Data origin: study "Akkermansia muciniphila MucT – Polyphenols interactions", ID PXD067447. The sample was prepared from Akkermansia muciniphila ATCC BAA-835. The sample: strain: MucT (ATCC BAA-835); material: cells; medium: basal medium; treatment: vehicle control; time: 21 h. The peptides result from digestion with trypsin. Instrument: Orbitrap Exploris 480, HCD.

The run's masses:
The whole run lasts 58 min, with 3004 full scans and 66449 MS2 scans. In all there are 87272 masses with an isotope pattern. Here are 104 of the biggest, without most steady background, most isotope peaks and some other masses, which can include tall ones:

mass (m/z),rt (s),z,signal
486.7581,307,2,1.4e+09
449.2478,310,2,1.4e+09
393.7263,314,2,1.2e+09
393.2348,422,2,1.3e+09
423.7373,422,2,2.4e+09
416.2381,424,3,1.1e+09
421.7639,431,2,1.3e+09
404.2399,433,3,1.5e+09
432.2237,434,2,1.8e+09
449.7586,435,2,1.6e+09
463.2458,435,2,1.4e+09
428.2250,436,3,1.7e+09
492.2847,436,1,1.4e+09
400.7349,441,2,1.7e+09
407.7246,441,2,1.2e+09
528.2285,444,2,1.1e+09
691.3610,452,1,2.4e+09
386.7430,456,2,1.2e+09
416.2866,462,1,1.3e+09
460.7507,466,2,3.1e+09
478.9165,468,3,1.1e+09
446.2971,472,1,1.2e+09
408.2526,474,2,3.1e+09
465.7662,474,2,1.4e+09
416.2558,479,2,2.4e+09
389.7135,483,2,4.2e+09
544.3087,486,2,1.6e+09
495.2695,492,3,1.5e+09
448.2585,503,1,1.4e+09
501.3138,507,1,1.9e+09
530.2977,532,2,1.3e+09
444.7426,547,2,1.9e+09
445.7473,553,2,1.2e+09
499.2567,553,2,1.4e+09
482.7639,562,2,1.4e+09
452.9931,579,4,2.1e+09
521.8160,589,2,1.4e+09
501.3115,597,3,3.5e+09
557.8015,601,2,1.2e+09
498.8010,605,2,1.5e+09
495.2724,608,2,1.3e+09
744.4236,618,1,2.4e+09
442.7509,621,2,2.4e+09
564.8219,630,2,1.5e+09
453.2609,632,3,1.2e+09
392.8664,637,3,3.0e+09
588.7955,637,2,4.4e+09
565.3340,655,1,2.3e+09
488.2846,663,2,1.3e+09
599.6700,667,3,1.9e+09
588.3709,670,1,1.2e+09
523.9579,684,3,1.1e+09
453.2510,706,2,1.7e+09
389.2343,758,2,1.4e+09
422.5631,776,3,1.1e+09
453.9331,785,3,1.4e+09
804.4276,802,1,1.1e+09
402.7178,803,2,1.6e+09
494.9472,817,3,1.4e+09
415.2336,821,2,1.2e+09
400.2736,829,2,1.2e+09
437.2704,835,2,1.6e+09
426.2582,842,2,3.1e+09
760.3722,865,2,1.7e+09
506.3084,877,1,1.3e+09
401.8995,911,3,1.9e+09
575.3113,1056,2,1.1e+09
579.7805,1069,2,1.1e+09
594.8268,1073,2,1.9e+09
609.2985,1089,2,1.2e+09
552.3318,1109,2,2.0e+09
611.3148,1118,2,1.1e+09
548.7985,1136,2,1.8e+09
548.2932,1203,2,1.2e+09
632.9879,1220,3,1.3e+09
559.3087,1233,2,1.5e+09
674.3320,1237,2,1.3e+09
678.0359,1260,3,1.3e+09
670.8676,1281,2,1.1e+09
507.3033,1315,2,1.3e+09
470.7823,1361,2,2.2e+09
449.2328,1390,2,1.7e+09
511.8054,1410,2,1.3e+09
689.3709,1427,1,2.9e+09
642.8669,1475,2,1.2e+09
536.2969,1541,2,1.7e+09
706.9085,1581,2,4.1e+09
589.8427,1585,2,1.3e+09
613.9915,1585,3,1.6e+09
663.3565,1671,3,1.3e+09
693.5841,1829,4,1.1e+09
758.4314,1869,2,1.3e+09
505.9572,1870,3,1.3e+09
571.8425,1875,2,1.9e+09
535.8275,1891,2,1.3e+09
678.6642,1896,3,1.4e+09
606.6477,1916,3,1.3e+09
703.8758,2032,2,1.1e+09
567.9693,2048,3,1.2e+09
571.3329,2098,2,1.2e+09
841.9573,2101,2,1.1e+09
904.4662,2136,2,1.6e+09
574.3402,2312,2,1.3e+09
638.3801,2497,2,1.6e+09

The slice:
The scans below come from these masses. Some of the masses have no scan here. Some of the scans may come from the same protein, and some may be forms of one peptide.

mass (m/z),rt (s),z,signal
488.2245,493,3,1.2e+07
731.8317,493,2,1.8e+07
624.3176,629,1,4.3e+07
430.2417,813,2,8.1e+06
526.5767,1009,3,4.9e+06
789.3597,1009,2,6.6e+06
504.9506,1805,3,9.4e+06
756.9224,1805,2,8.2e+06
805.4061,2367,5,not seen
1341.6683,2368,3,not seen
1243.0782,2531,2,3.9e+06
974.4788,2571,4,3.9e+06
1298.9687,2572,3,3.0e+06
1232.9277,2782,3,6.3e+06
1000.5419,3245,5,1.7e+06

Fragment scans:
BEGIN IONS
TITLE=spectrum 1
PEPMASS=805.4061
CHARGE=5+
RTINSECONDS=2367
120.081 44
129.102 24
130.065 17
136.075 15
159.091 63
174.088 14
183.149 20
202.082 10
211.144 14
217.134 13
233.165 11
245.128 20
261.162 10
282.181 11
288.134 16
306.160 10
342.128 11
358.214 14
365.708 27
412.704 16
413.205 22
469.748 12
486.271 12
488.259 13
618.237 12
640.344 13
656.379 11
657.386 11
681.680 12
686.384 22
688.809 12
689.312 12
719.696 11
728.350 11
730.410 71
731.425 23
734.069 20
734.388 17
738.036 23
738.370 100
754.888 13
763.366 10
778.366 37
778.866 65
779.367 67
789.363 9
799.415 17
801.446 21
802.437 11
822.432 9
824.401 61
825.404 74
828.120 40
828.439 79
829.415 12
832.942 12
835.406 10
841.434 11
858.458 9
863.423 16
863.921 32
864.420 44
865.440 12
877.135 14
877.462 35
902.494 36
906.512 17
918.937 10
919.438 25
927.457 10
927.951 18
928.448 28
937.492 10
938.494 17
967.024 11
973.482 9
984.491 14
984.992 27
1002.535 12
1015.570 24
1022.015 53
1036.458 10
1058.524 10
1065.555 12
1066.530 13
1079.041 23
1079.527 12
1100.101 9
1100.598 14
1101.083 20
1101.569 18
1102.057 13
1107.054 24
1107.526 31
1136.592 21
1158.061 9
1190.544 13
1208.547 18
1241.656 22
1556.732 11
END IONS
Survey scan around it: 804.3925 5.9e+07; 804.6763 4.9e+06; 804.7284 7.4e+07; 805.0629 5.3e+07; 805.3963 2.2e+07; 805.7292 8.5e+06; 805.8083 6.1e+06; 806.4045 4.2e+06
Best match: KMEVSTSTDGATWFPLAATENMPKEWVITAPEGTKAK, probability 90%
From: Tetratricopeptide TPR_2 repeat protein (Amuc_0025, B2UL83)
Fragment assignments:
ion	m/z
y7	730.410
y7(2+)	365.708
y8	801.446
y9	902.494
y10	1015.570
y19(2+)	1065.555
y20(2+)	1101.083
y20(3+)	734.388
y21(2+)	1136.592
y23(2+)	1241.656
y23(3+)	828.120
y24(3+)	877.135
b4	488.259
b7	763.366
b8	864.420
b10	1036.458
b12	1208.547
y1-H2O	129.102
b12-H2O	1190.544
b13-H2O(2+)	688.809
b13-NH3(2+)	689.312
internal PLA	282.181
internal FPL	358.214
internal PKEWV	640.344
imm(F)	120.081
imm(W)	159.091
y24(3+) 13C	877.462

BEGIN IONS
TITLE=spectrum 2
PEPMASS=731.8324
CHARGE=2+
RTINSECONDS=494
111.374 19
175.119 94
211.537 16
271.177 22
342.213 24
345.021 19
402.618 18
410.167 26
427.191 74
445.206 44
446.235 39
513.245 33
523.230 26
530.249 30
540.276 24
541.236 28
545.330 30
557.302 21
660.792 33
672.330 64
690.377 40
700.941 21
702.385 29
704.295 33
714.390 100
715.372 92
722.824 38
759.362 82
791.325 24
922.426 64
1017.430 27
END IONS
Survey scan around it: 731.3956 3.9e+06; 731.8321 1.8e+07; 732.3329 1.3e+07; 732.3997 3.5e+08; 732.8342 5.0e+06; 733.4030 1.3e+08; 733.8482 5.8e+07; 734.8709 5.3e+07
Best match: AASSSHYSPEPSSR, probability 99%
From: Rhomboid family protein (Amuc_0787, B2UQ86)
Fragment assignments:
ion	m/z
y1	175.119
y4	446.235
y6	672.330
y7	759.362
y8	922.426
y9(2+)	530.249
y12(2+)	660.792
b6	541.236
b7	704.295
b8	791.325
b10	1017.430
b6-H2O	523.230
precursor-H2O(2+)	722.824

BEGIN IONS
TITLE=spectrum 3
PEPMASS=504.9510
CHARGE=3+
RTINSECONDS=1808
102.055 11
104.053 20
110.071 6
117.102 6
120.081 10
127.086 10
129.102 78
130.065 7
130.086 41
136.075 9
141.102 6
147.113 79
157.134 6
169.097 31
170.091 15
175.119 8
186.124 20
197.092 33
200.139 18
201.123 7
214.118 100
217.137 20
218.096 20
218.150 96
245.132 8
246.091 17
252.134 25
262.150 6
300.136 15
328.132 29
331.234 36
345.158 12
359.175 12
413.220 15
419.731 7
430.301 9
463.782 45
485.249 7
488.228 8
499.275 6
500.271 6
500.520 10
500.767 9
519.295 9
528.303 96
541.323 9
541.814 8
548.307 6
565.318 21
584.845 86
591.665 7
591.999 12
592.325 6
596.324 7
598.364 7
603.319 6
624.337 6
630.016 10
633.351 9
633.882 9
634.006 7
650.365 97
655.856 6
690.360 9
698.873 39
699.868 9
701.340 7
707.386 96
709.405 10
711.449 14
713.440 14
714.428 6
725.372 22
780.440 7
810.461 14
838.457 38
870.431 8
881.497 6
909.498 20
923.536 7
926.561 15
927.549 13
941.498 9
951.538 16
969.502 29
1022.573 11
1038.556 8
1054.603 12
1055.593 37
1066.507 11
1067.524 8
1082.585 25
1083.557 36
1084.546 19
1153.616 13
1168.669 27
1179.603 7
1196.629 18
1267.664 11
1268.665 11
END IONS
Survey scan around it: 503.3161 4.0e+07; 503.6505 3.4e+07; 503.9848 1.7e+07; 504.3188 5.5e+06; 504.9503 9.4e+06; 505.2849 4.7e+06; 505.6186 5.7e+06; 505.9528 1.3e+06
Best match: VNMLEGRPWVIAK, probability 99%
From: Riboflavin biosynthesis protein RibD (Amuc_0813, B2UQB1)
Fragment assignments:
ion	m/z
y1	147.113
y2	218.150
y3	331.234
y4	430.301
y6	713.440
y8	926.561
y8(2+)	463.782
y9	1055.593
y9(2+)	528.303
y10(2+)	584.845
y11(2+)	650.365
y12(2+)	707.386
b2	214.118
b3	345.158
y1-H2O	129.102
y1-NH3	130.086
y2-H2O	200.139
y2-NH3	201.123
y9-H2O(2+)	519.295
y12-NH3(2+)	698.873
b2-NH3	197.092
b3-NH3	328.132
b9-NH3	1066.507
a2	186.124
precursor-NH3(3+)	499.275
internal ML-CO	217.137
internal NM-CO	218.096
internal ML	245.132
internal NM	246.091
internal NML	359.175
imm(E)	102.055
imm(M)	104.053

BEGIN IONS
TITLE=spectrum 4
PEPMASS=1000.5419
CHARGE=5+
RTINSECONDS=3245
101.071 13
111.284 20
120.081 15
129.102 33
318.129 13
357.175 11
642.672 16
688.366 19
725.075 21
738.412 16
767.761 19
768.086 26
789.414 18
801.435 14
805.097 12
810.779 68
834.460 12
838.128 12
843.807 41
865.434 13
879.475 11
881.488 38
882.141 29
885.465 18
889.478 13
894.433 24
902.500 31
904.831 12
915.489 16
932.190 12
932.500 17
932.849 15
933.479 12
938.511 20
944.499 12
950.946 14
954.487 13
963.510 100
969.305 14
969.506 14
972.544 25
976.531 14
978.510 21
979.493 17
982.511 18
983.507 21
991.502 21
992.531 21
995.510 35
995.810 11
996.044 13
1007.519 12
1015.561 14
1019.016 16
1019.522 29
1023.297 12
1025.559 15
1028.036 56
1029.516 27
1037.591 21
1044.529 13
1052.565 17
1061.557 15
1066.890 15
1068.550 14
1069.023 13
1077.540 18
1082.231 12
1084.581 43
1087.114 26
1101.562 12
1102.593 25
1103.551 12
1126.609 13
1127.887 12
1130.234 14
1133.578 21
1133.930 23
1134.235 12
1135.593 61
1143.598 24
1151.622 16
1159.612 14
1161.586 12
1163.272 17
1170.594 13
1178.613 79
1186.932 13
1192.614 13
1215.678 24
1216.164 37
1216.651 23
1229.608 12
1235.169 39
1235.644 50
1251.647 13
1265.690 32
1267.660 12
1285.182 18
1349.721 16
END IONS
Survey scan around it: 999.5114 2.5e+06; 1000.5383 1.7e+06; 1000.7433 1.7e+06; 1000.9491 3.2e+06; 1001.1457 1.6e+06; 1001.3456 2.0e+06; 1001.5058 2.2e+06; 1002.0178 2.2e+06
Best match: no peptide assigned

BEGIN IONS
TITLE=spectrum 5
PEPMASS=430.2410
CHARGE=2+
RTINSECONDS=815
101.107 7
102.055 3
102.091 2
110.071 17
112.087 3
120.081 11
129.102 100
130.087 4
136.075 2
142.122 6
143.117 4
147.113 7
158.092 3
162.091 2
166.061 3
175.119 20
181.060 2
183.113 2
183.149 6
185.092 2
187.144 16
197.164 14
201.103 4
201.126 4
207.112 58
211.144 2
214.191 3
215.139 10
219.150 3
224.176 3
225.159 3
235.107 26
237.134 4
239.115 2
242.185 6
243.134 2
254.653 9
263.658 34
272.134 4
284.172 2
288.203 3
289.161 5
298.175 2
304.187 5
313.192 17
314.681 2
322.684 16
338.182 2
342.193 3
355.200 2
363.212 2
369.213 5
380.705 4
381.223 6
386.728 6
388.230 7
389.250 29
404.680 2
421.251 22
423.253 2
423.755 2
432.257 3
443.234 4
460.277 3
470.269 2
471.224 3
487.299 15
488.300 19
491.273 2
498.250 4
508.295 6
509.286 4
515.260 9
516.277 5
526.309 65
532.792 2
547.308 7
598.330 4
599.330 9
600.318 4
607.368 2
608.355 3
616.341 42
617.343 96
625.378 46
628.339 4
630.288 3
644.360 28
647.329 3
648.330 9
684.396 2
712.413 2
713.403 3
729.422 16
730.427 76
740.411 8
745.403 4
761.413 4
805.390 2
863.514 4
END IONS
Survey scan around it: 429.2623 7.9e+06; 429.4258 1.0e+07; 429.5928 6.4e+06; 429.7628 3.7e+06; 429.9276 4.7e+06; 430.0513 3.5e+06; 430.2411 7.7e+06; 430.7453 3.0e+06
Best match: SFVHTLR, probability 90%
From: Riboflavin biosynthesis protein RibD (Amuc_0813, B2UQB1)
Fragment assignments:
ion	m/z
y1	175.119
y2	288.203
y3	389.250
y4	526.309
y4(2+)	263.658
y5	625.378
y5(2+)	313.192
y6(2+)	386.728
b2	235.107
y1-NH3	158.092
y4-H2O	508.295
y4-NH3	509.286
y4-H2O(2+)	254.653
y5-H2O	607.368
y5-NH3	608.355
y5-H2O(2+)	304.187
a2	207.112
internal VHT	338.182
imm(H)	110.071
imm(R-NH3)	112.087
imm(F)	120.081

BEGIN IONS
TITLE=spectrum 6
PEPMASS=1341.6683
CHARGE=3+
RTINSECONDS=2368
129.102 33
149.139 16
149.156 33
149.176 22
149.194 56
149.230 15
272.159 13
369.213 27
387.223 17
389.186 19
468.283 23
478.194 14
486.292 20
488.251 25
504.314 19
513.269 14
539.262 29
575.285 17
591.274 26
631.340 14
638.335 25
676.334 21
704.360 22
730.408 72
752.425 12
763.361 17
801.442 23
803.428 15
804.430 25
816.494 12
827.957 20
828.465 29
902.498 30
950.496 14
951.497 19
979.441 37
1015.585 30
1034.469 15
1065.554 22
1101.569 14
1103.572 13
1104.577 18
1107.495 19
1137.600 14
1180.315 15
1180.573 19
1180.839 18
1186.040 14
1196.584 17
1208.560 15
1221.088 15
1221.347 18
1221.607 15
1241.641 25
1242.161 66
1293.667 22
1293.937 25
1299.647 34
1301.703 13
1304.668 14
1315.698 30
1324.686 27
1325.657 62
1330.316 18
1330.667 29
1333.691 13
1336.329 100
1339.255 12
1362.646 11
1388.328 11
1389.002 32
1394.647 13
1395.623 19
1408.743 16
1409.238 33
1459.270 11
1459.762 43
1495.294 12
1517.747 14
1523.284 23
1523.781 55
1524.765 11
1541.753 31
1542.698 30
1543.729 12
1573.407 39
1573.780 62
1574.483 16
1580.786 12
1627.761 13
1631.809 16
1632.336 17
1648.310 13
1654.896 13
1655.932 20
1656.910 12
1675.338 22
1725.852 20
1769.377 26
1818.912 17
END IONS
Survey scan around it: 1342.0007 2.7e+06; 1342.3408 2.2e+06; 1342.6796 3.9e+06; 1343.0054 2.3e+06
Same neutral mass as scan 1, in a different charge state and at about the same time. The peaks in common include scan 1's b7, b12, y7, y8, y9, y10, y19(2+) and y23(2+).
Best match: KMEVSTSTDGATWFPLAATENMPKEWVITAPEGTKAK, probability 99%
From: Tetratricopeptide TPR_2 repeat protein (Amuc_0025, B2UL83)
Fragment assignments:
ion	m/z
y5	504.314
y7	730.408
y8	801.442
y9	902.498
y10	1015.585
y15	1654.896
y15(2+)	827.957
y17(2+)	950.496
y19(2+)	1065.554
y23(2+)	1241.641
b3	389.186
b4	488.251
b5	575.285
b6	676.334
b7	763.361
b9	979.441
b11	1107.495
b12	1208.560
b13	1394.647
y1-H2O	129.102
y15(2+) 13C	828.465

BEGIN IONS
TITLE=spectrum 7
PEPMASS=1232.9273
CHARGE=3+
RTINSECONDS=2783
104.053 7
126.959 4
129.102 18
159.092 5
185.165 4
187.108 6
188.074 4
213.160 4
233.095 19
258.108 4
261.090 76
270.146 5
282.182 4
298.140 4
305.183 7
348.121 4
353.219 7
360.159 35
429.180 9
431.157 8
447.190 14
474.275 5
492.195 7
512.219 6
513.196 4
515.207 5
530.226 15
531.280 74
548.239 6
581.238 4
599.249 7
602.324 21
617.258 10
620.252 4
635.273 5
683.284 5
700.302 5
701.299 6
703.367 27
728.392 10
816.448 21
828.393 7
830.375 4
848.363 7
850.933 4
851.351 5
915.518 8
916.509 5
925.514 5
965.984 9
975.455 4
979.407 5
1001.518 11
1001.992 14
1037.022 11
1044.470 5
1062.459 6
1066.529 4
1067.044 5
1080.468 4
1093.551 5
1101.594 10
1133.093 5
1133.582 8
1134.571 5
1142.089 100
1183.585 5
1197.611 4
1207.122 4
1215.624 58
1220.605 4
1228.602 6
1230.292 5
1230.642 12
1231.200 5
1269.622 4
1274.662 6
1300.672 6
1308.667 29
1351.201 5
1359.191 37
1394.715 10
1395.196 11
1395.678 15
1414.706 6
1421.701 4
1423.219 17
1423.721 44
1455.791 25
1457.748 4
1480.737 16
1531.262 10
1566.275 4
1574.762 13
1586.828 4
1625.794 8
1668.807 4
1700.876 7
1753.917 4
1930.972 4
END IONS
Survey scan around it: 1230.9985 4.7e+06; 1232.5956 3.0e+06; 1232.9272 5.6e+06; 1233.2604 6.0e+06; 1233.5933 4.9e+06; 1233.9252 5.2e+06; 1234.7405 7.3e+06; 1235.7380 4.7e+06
Best match: MEVSTSTDGATWFPLAATENMPKEWVITAPEGTK with an M+1 precursor, probability 99%
From: Tetratricopeptide TPR_2 repeat protein (Amuc_0025, B2UL83)
Fragment assignments:
ion	m/z
y3	305.183
y5	531.280
y6	602.324
y7	703.367
y8	816.448
y9	915.518
y10	1101.594
y11	1230.642
y13	1455.791
y13(2+)	728.392
y14	1586.828
y15	1700.876
y15(2+)	850.933
y17	1930.972
y17(2+)	965.984
y18(2+)	1001.518
y19(2+)	1037.022
y20(2+)	1093.551
y21(2+)	1142.089
y22(2+)	1215.624
y23(2+)	1308.667
y24(2+)	1359.191
y25(2+)	1394.715
y26(2+)	1423.219
y27(2+)	1480.737
y28(2+)	1531.262
y29(2+)	1574.762
y31(2+)	1668.807
b2	261.090
b3	360.159
b4	447.190
b5	548.239
b6	635.273
b8	851.351
b10	979.407
b11	1080.468
y1-H2O	129.102
y21-H2O(2+)	1133.093
y21-NH3(2+)	1133.582
y22-NH3(2+)	1207.122
y26-NH3(2+)	1414.706
y29-NH3(2+)	1566.275
b4-H2O	429.180
b5-H2O	530.226
b6-H2O	617.258
b11-H2O	1062.459
a2	233.095
internal VI-CO	185.165
internal VS	187.108
internal VI	213.160
internal TAP	270.146
internal PLA	282.182
internal APE	298.140
internal PLAA	353.219
imm(M)	104.053
imm(W)	159.092
y26(2+) 13C	1423.721

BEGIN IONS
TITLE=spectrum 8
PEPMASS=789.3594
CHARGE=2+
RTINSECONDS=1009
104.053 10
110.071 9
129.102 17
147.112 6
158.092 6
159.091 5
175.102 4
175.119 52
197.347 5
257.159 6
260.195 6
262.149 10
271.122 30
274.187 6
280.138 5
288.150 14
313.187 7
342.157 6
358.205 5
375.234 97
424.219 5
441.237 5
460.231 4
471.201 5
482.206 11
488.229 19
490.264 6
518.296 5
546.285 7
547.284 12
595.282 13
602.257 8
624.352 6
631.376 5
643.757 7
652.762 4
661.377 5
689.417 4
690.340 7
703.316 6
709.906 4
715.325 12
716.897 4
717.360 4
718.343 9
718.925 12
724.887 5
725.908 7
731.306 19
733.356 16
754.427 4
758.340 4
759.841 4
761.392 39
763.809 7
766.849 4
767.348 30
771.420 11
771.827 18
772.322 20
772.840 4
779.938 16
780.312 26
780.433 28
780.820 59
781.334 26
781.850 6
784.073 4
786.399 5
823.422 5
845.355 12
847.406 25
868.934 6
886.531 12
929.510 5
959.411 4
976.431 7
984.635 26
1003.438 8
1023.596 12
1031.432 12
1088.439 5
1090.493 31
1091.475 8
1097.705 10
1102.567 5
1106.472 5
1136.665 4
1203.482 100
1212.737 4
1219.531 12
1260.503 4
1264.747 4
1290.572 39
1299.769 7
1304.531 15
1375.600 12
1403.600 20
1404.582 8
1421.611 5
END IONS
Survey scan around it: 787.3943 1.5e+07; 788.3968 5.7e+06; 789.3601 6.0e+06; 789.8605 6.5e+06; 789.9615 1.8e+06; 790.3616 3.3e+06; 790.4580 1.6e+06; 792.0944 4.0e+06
Best match: MRAENENWGDTVR, probability 99%
From: Rhomboid family protein (Amuc_0787, B2UQ86)
Fragment assignments:
ion	m/z
y1	175.119
y2	274.187
y3	375.234
y4	490.264
y5	547.284
y6	733.356
y7	847.406
y9	1090.493
y10	1219.531
y11	1290.572
b2	288.150
b4	488.229
b6	731.306
b7	845.355
b8	1031.432
b10	1203.482
b11	1304.531
b11(2+)	652.762
b12	1403.600
y1-NH3	158.092
y2-NH3	257.159
y3-NH3	358.205
y8-NH3	959.411
y12-NH3(2+)	715.325
b2-NH3	271.122
b3-NH3	342.157
b4-NH3	471.201
b11-H2O(2+)	643.757
a4	460.231
a6	703.316
a8	1003.438
a12	1375.600
imm(M)	104.053
imm(W)	159.091

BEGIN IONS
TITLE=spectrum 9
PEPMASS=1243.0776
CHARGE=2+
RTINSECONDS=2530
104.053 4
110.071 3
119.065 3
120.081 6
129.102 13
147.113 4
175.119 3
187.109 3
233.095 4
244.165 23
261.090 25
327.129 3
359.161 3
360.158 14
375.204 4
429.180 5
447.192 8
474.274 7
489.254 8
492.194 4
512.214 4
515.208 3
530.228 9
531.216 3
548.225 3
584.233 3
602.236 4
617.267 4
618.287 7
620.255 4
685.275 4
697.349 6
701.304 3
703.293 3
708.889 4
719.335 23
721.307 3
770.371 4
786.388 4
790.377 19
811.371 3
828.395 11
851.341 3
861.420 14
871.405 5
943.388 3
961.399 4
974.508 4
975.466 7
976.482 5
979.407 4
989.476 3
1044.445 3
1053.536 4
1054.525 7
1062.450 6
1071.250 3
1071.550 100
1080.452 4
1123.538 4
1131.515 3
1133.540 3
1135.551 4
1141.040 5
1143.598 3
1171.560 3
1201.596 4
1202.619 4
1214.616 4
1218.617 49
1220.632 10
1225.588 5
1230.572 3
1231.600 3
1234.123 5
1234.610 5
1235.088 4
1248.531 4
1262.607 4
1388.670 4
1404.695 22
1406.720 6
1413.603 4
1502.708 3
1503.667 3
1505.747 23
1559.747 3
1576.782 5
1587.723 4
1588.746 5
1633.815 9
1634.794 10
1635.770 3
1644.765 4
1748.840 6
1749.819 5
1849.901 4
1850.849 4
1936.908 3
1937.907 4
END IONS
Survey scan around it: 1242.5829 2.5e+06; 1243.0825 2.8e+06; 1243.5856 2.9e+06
Best match: MEVSTSTDGATWFPLAATENMPK with an M+1 precursor, probability 99%
From: Tetratricopeptide TPR_2 repeat protein (Amuc_0025, B2UL83)
Fragment assignments:
ion	m/z
y1	147.113
y2	244.165
y3	375.204
y4	489.254
y5	618.287
y6	719.335
y7	790.377
y8	861.420
y9	974.508
y10	1071.550
y11	1218.617
y12	1404.695
y13	1505.747
y14	1576.782
y15	1633.815
y16	1748.840
y17	1849.901
y18	1936.908
b2	261.090
b3	360.158
b4	447.192
b8	851.341
b10	979.407
b11	1080.452
b13	1413.603
y1-H2O	129.102
y10-H2O	1053.536
y10-NH3	1054.525
y11-NH3	1201.596
y14-NH3	1559.747
b4-H2O	429.180
b5-H2O	530.228
b6-H2O	617.267
b10-H2O	961.399
b11-H2O	1062.450
b12-H2O	1248.531
a2	233.095
internal VS	187.109
imm(M)	104.053
imm(F)	120.081
y18 13C	1937.907

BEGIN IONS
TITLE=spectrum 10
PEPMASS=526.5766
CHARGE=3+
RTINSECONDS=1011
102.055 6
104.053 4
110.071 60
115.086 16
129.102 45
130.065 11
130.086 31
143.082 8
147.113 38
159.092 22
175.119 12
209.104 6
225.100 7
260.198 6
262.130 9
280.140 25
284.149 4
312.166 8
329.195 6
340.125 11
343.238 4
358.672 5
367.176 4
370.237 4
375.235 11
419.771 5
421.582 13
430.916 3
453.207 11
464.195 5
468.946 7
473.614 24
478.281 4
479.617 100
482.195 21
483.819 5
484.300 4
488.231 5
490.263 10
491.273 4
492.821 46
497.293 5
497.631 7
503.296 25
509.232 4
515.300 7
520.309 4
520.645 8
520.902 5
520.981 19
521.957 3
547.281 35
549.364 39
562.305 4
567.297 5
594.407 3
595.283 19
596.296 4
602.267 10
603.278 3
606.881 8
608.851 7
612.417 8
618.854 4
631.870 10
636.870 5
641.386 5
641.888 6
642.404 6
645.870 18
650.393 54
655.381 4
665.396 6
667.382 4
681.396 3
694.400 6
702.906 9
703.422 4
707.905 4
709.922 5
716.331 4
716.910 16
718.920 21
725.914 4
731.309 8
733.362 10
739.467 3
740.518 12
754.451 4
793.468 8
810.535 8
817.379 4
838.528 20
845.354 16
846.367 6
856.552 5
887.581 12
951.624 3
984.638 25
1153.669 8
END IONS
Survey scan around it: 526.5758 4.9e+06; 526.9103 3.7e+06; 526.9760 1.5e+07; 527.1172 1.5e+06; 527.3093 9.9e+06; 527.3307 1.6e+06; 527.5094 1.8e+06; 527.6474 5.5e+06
The same neutral mass as scan 8, at another charge and at about the same time. The peaks in common include that scan's b4, b6, b7, y1, y3, y4, y5 and y6.
Best match: MRAENENWGDTVR, probability 90%
From: Rhomboid family protein (Amuc_0787, B2UQ86)
Fragment assignments:
ion	m/z
y1	175.119
y3	375.235
y4	490.263
y5	547.281
y6	733.362
b4	488.231
b5	602.267
b6	731.309
b7	845.354
y6-NH3	716.331
y6-NH3(2+)	358.672
precursor-NH3(3+)	520.902
imm(E)	102.055
imm(M)	104.053
imm(W)	159.092
Probably mixed in: AAHSDIPFKRLPVK, 3+, precursor 526.98. Ions: b2 143.082, y1 147.113, b3 280.140, b5 482.195, b6 595.283, y5 612.417, y6 740.518, y7 887.581, y8 984.638

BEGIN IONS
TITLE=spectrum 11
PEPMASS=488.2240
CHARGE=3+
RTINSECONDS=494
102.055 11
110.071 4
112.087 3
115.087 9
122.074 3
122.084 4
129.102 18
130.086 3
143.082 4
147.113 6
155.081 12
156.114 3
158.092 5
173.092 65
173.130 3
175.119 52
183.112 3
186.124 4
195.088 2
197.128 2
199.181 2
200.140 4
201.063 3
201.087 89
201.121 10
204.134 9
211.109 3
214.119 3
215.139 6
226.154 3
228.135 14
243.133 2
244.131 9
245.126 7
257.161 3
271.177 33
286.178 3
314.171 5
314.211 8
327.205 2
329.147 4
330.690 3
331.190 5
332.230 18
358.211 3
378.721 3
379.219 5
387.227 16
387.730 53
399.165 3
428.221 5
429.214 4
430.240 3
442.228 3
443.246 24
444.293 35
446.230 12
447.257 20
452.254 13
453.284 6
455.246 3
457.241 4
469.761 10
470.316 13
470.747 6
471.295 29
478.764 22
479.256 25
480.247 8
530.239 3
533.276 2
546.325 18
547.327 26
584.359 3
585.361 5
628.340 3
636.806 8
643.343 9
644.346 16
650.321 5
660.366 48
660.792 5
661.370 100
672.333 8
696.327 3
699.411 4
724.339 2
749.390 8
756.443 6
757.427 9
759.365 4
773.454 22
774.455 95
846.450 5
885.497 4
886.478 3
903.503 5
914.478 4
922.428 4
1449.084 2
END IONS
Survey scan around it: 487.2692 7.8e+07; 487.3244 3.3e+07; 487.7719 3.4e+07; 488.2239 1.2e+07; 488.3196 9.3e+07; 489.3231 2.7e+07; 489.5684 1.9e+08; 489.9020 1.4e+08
Same neutral mass as scan 2, in a different charge state and at about the same time. The peaks in common include that scan's y1, y4, y6, y7, y8, y9(2+) and y12(2+).
Best match: AASSSHYSPEPSSR, probability 90%
From: Rhomboid family protein (Amuc_0787, B2UQ86)
Fragment assignments:
ion	m/z
y1	175.119
y4	446.230
y6	672.333
y7	759.365
y8	922.428
y9(2+)	530.239
y12(2+)	660.792
b2	143.082
y1-NH3	158.092
y2-NH3	245.126
y4-H2O	428.221
y4-NH3	429.214
a2	115.087
imm(E)	102.055
imm(H)	110.071
imm(R-NH3)	112.087

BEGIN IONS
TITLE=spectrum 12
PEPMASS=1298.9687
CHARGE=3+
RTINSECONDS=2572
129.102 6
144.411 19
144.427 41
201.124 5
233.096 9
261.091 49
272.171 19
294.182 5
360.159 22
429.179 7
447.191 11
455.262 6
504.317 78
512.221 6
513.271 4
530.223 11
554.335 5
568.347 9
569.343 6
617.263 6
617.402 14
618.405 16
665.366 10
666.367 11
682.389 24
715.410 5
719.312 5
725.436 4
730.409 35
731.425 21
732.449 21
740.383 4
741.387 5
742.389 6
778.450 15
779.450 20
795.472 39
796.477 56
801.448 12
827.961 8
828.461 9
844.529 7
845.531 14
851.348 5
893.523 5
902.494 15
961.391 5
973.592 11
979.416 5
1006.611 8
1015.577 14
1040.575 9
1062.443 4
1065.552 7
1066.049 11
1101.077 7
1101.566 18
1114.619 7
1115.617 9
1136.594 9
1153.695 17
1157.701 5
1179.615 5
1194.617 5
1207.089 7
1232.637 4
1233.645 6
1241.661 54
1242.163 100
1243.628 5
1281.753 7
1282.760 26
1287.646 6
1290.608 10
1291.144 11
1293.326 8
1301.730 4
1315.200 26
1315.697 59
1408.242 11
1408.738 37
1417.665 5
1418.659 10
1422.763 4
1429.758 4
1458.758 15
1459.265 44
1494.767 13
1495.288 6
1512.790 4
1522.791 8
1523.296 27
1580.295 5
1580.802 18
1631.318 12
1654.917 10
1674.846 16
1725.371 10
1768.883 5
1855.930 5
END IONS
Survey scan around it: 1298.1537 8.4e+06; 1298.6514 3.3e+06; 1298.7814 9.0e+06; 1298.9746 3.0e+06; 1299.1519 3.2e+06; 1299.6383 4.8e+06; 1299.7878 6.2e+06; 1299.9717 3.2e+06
Against scan 6, the neutral mass is about 128.10 Da lighter. Shared peaks include that scan's y7, y8, y9, y10, y15, y15(2+), y19(2+) and y23(2+). Shifted by that mass: that scan's b3 to 261.091 (b2 here), b4 to 360.159 (b3 here), b5 to 447.191 (b4 here), b9 to 851.348 (b8 here), b11 to 979.416 (b10 here).
Best match: MEVSTSTDGATWFPLAATENMPKEWVITAPEGTKAK, probability 99%
From: Tetratricopeptide TPR_2 repeat protein (Amuc_0025, B2UL83)
Fragment assignments:
ion	m/z
y5	504.317
y7	730.409
y8	801.448
y9	902.494
y10	1015.577
y13	1429.758
y14(2+)	779.450
y15	1654.917
y15(2+)	827.961
y19(2+)	1065.552
y20(2+)	1101.077
y21(2+)	1136.594
y23(2+)	1241.661
y24(2+)	1315.200
y25(2+)	1408.242
y26(2+)	1458.758
y28(2+)	1522.791
y29(2+)	1580.295
b2	261.091
b3	360.159
b4	447.191
b8	851.348
b10	979.416
y1-H2O	129.102
y2-NH3	201.124
y23-H2O(2+)	1232.637
b4-H2O	429.179
b5-H2O	530.223
b6-H2O	617.263
b10-H2O	961.391
b11-H2O	1062.443
a2	233.096
internal PEGTK	513.271
y15(2+) 13C	828.461
y19(2+) 13C	1066.049
y23(2+) 13C	1242.163
y24(2+) 13C	1315.697
y26(2+) 13C	1459.265
y28(2+) 13C	1523.296
y29(2+) 13C	1580.802

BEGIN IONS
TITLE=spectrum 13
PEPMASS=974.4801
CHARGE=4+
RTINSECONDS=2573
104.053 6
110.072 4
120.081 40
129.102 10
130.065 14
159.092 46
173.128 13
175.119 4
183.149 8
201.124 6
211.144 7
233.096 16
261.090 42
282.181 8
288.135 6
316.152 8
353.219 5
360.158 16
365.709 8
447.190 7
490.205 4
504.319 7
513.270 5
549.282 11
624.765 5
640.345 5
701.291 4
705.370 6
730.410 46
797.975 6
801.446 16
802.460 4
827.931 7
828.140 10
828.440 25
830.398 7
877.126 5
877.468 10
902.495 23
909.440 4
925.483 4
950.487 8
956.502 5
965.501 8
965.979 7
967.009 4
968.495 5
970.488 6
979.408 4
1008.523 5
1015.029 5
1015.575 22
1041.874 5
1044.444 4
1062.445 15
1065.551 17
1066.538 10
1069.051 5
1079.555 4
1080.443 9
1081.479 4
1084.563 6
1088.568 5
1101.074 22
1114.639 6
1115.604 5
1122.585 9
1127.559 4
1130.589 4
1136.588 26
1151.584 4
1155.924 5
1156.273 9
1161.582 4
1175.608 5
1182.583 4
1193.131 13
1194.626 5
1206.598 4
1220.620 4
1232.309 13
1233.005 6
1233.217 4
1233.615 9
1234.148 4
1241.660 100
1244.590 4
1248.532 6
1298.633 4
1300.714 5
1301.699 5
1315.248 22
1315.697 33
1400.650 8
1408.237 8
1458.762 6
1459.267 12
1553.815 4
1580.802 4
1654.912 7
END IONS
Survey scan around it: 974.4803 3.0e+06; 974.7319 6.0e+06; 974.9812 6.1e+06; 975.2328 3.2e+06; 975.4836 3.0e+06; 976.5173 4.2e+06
The same neutral mass as scan 12, at another charge and at about the same time. Recurring here: scan 12's y10, y15, y19(2+), y20(2+), y21(2+), y23(2+), y25(2+) and y26(2+).
Best match: MEVSTSTDGATWFPLAATENMPKEWVITAPEGTKAK, probability 99%
From: Tetratricopeptide TPR_2 repeat protein (Amuc_0025, B2UL83)
Fragment assignments:
ion	m/z
y5	504.319
y7	730.410
y7(2+)	365.709
y8	801.446
y9	902.495
y10	1015.575
y11	1114.639
y12	1300.714
y15	1654.912
y17(2+)	950.487
y18(2+)	1015.029
y19(2+)	1065.551
y20(2+)	1101.074
y21(2+)	1136.588
y22(2+)	1193.131
y23(2+)	1241.660
y24(3+)	877.126
y25(2+)	1408.237
y26(2+)	1458.762
b2	261.090
b3	360.158
b4	447.190
b10	979.408
b11	1080.443
y1-H2O	129.102
y2-NH3	201.124
y21-H2O(2+)	1127.559
b11-H2O	1062.445
b12-H2O	1248.532
a2	233.096
internal PL-CO	183.149
internal PL	211.144
internal PLA	282.181
internal TW	288.135
internal EVS	316.152
internal PLAA	353.219
internal PEGTK	513.270
internal PKEWV	640.345
imm(M)	104.053
imm(F)	120.081
imm(W)	159.092
y24(3+) 13C	877.468
y26(2+) 13C	1459.267

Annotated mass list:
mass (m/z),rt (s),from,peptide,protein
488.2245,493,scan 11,AASSSHYSPEPSSR,Rhomboid family protein (B2UQ86)
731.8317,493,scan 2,AASSSHYSPEPSSR,Rhomboid family protein (B2UQ86)
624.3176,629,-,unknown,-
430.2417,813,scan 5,SFVHTLR,Riboflavin biosynthesis protein RibD (B2UQB1)
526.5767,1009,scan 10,MRAENENWGDTVR,Rhomboid family protein (B2UQ86)
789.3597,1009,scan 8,MRAENENWGDTVR,Rhomboid family protein (B2UQ86)
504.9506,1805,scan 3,VNMLEGRPWVIAK,Riboflavin biosynthesis protein RibD (B2UQB1)
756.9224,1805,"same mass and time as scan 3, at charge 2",VNMLEGRPWVIAK,Riboflavin biosynthesis protein RibD (B2UQB1)
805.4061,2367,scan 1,KMEVSTSTDGATWFPLAATENMPKEWVITAPEGTKAK,Tetratricopeptide TPR_2 repeat protein (B2UL83)
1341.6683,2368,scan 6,KMEVSTSTDGATWFPLAATENMPKEWVITAPEGTKAK,Tetratricopeptide TPR_2 repeat protein (B2UL83)
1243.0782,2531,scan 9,MEVSTSTDGATWFPLAATENMPK with an M+1 precursor,Tetratricopeptide TPR_2 repeat protein (B2UL83)
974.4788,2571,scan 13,MEVSTSTDGATWFPLAATENMPKEWVITAPEGTKAK,Tetratricopeptide TPR_2 repeat protein (B2UL83)
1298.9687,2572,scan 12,MEVSTSTDGATWFPLAATENMPKEWVITAPEGTKAK,Tetratricopeptide TPR_2 repeat protein (B2UL83)
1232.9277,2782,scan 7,MEVSTSTDGATWFPLAATENMPKEWVITAPEGTK with an M+1 precursor,Tetratricopeptide TPR_2 repeat protein (B2UL83)
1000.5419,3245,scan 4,unknown,-

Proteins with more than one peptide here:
- Scans 1, 6, 7, 9, 12 and 13: 4 peptides of Tetratricopeptide TPR_2 repeat protein (Amuc_0025, B2UL83). These scans cover residues 717-753 of its 777 residues.
- Scans 2, 8, 10 and 11: 2 peptides of Rhomboid family protein (Amuc_0787, B2UQ86). These scans cover residues 1-13 and 237-250 of its 291 residues.
- Scans 3 and 5: 2 peptides of Riboflavin biosynthesis protein RibD (Amuc_0813, B2UQB1). These scans cover residues 154-166 and 192-198 of its 356 residues.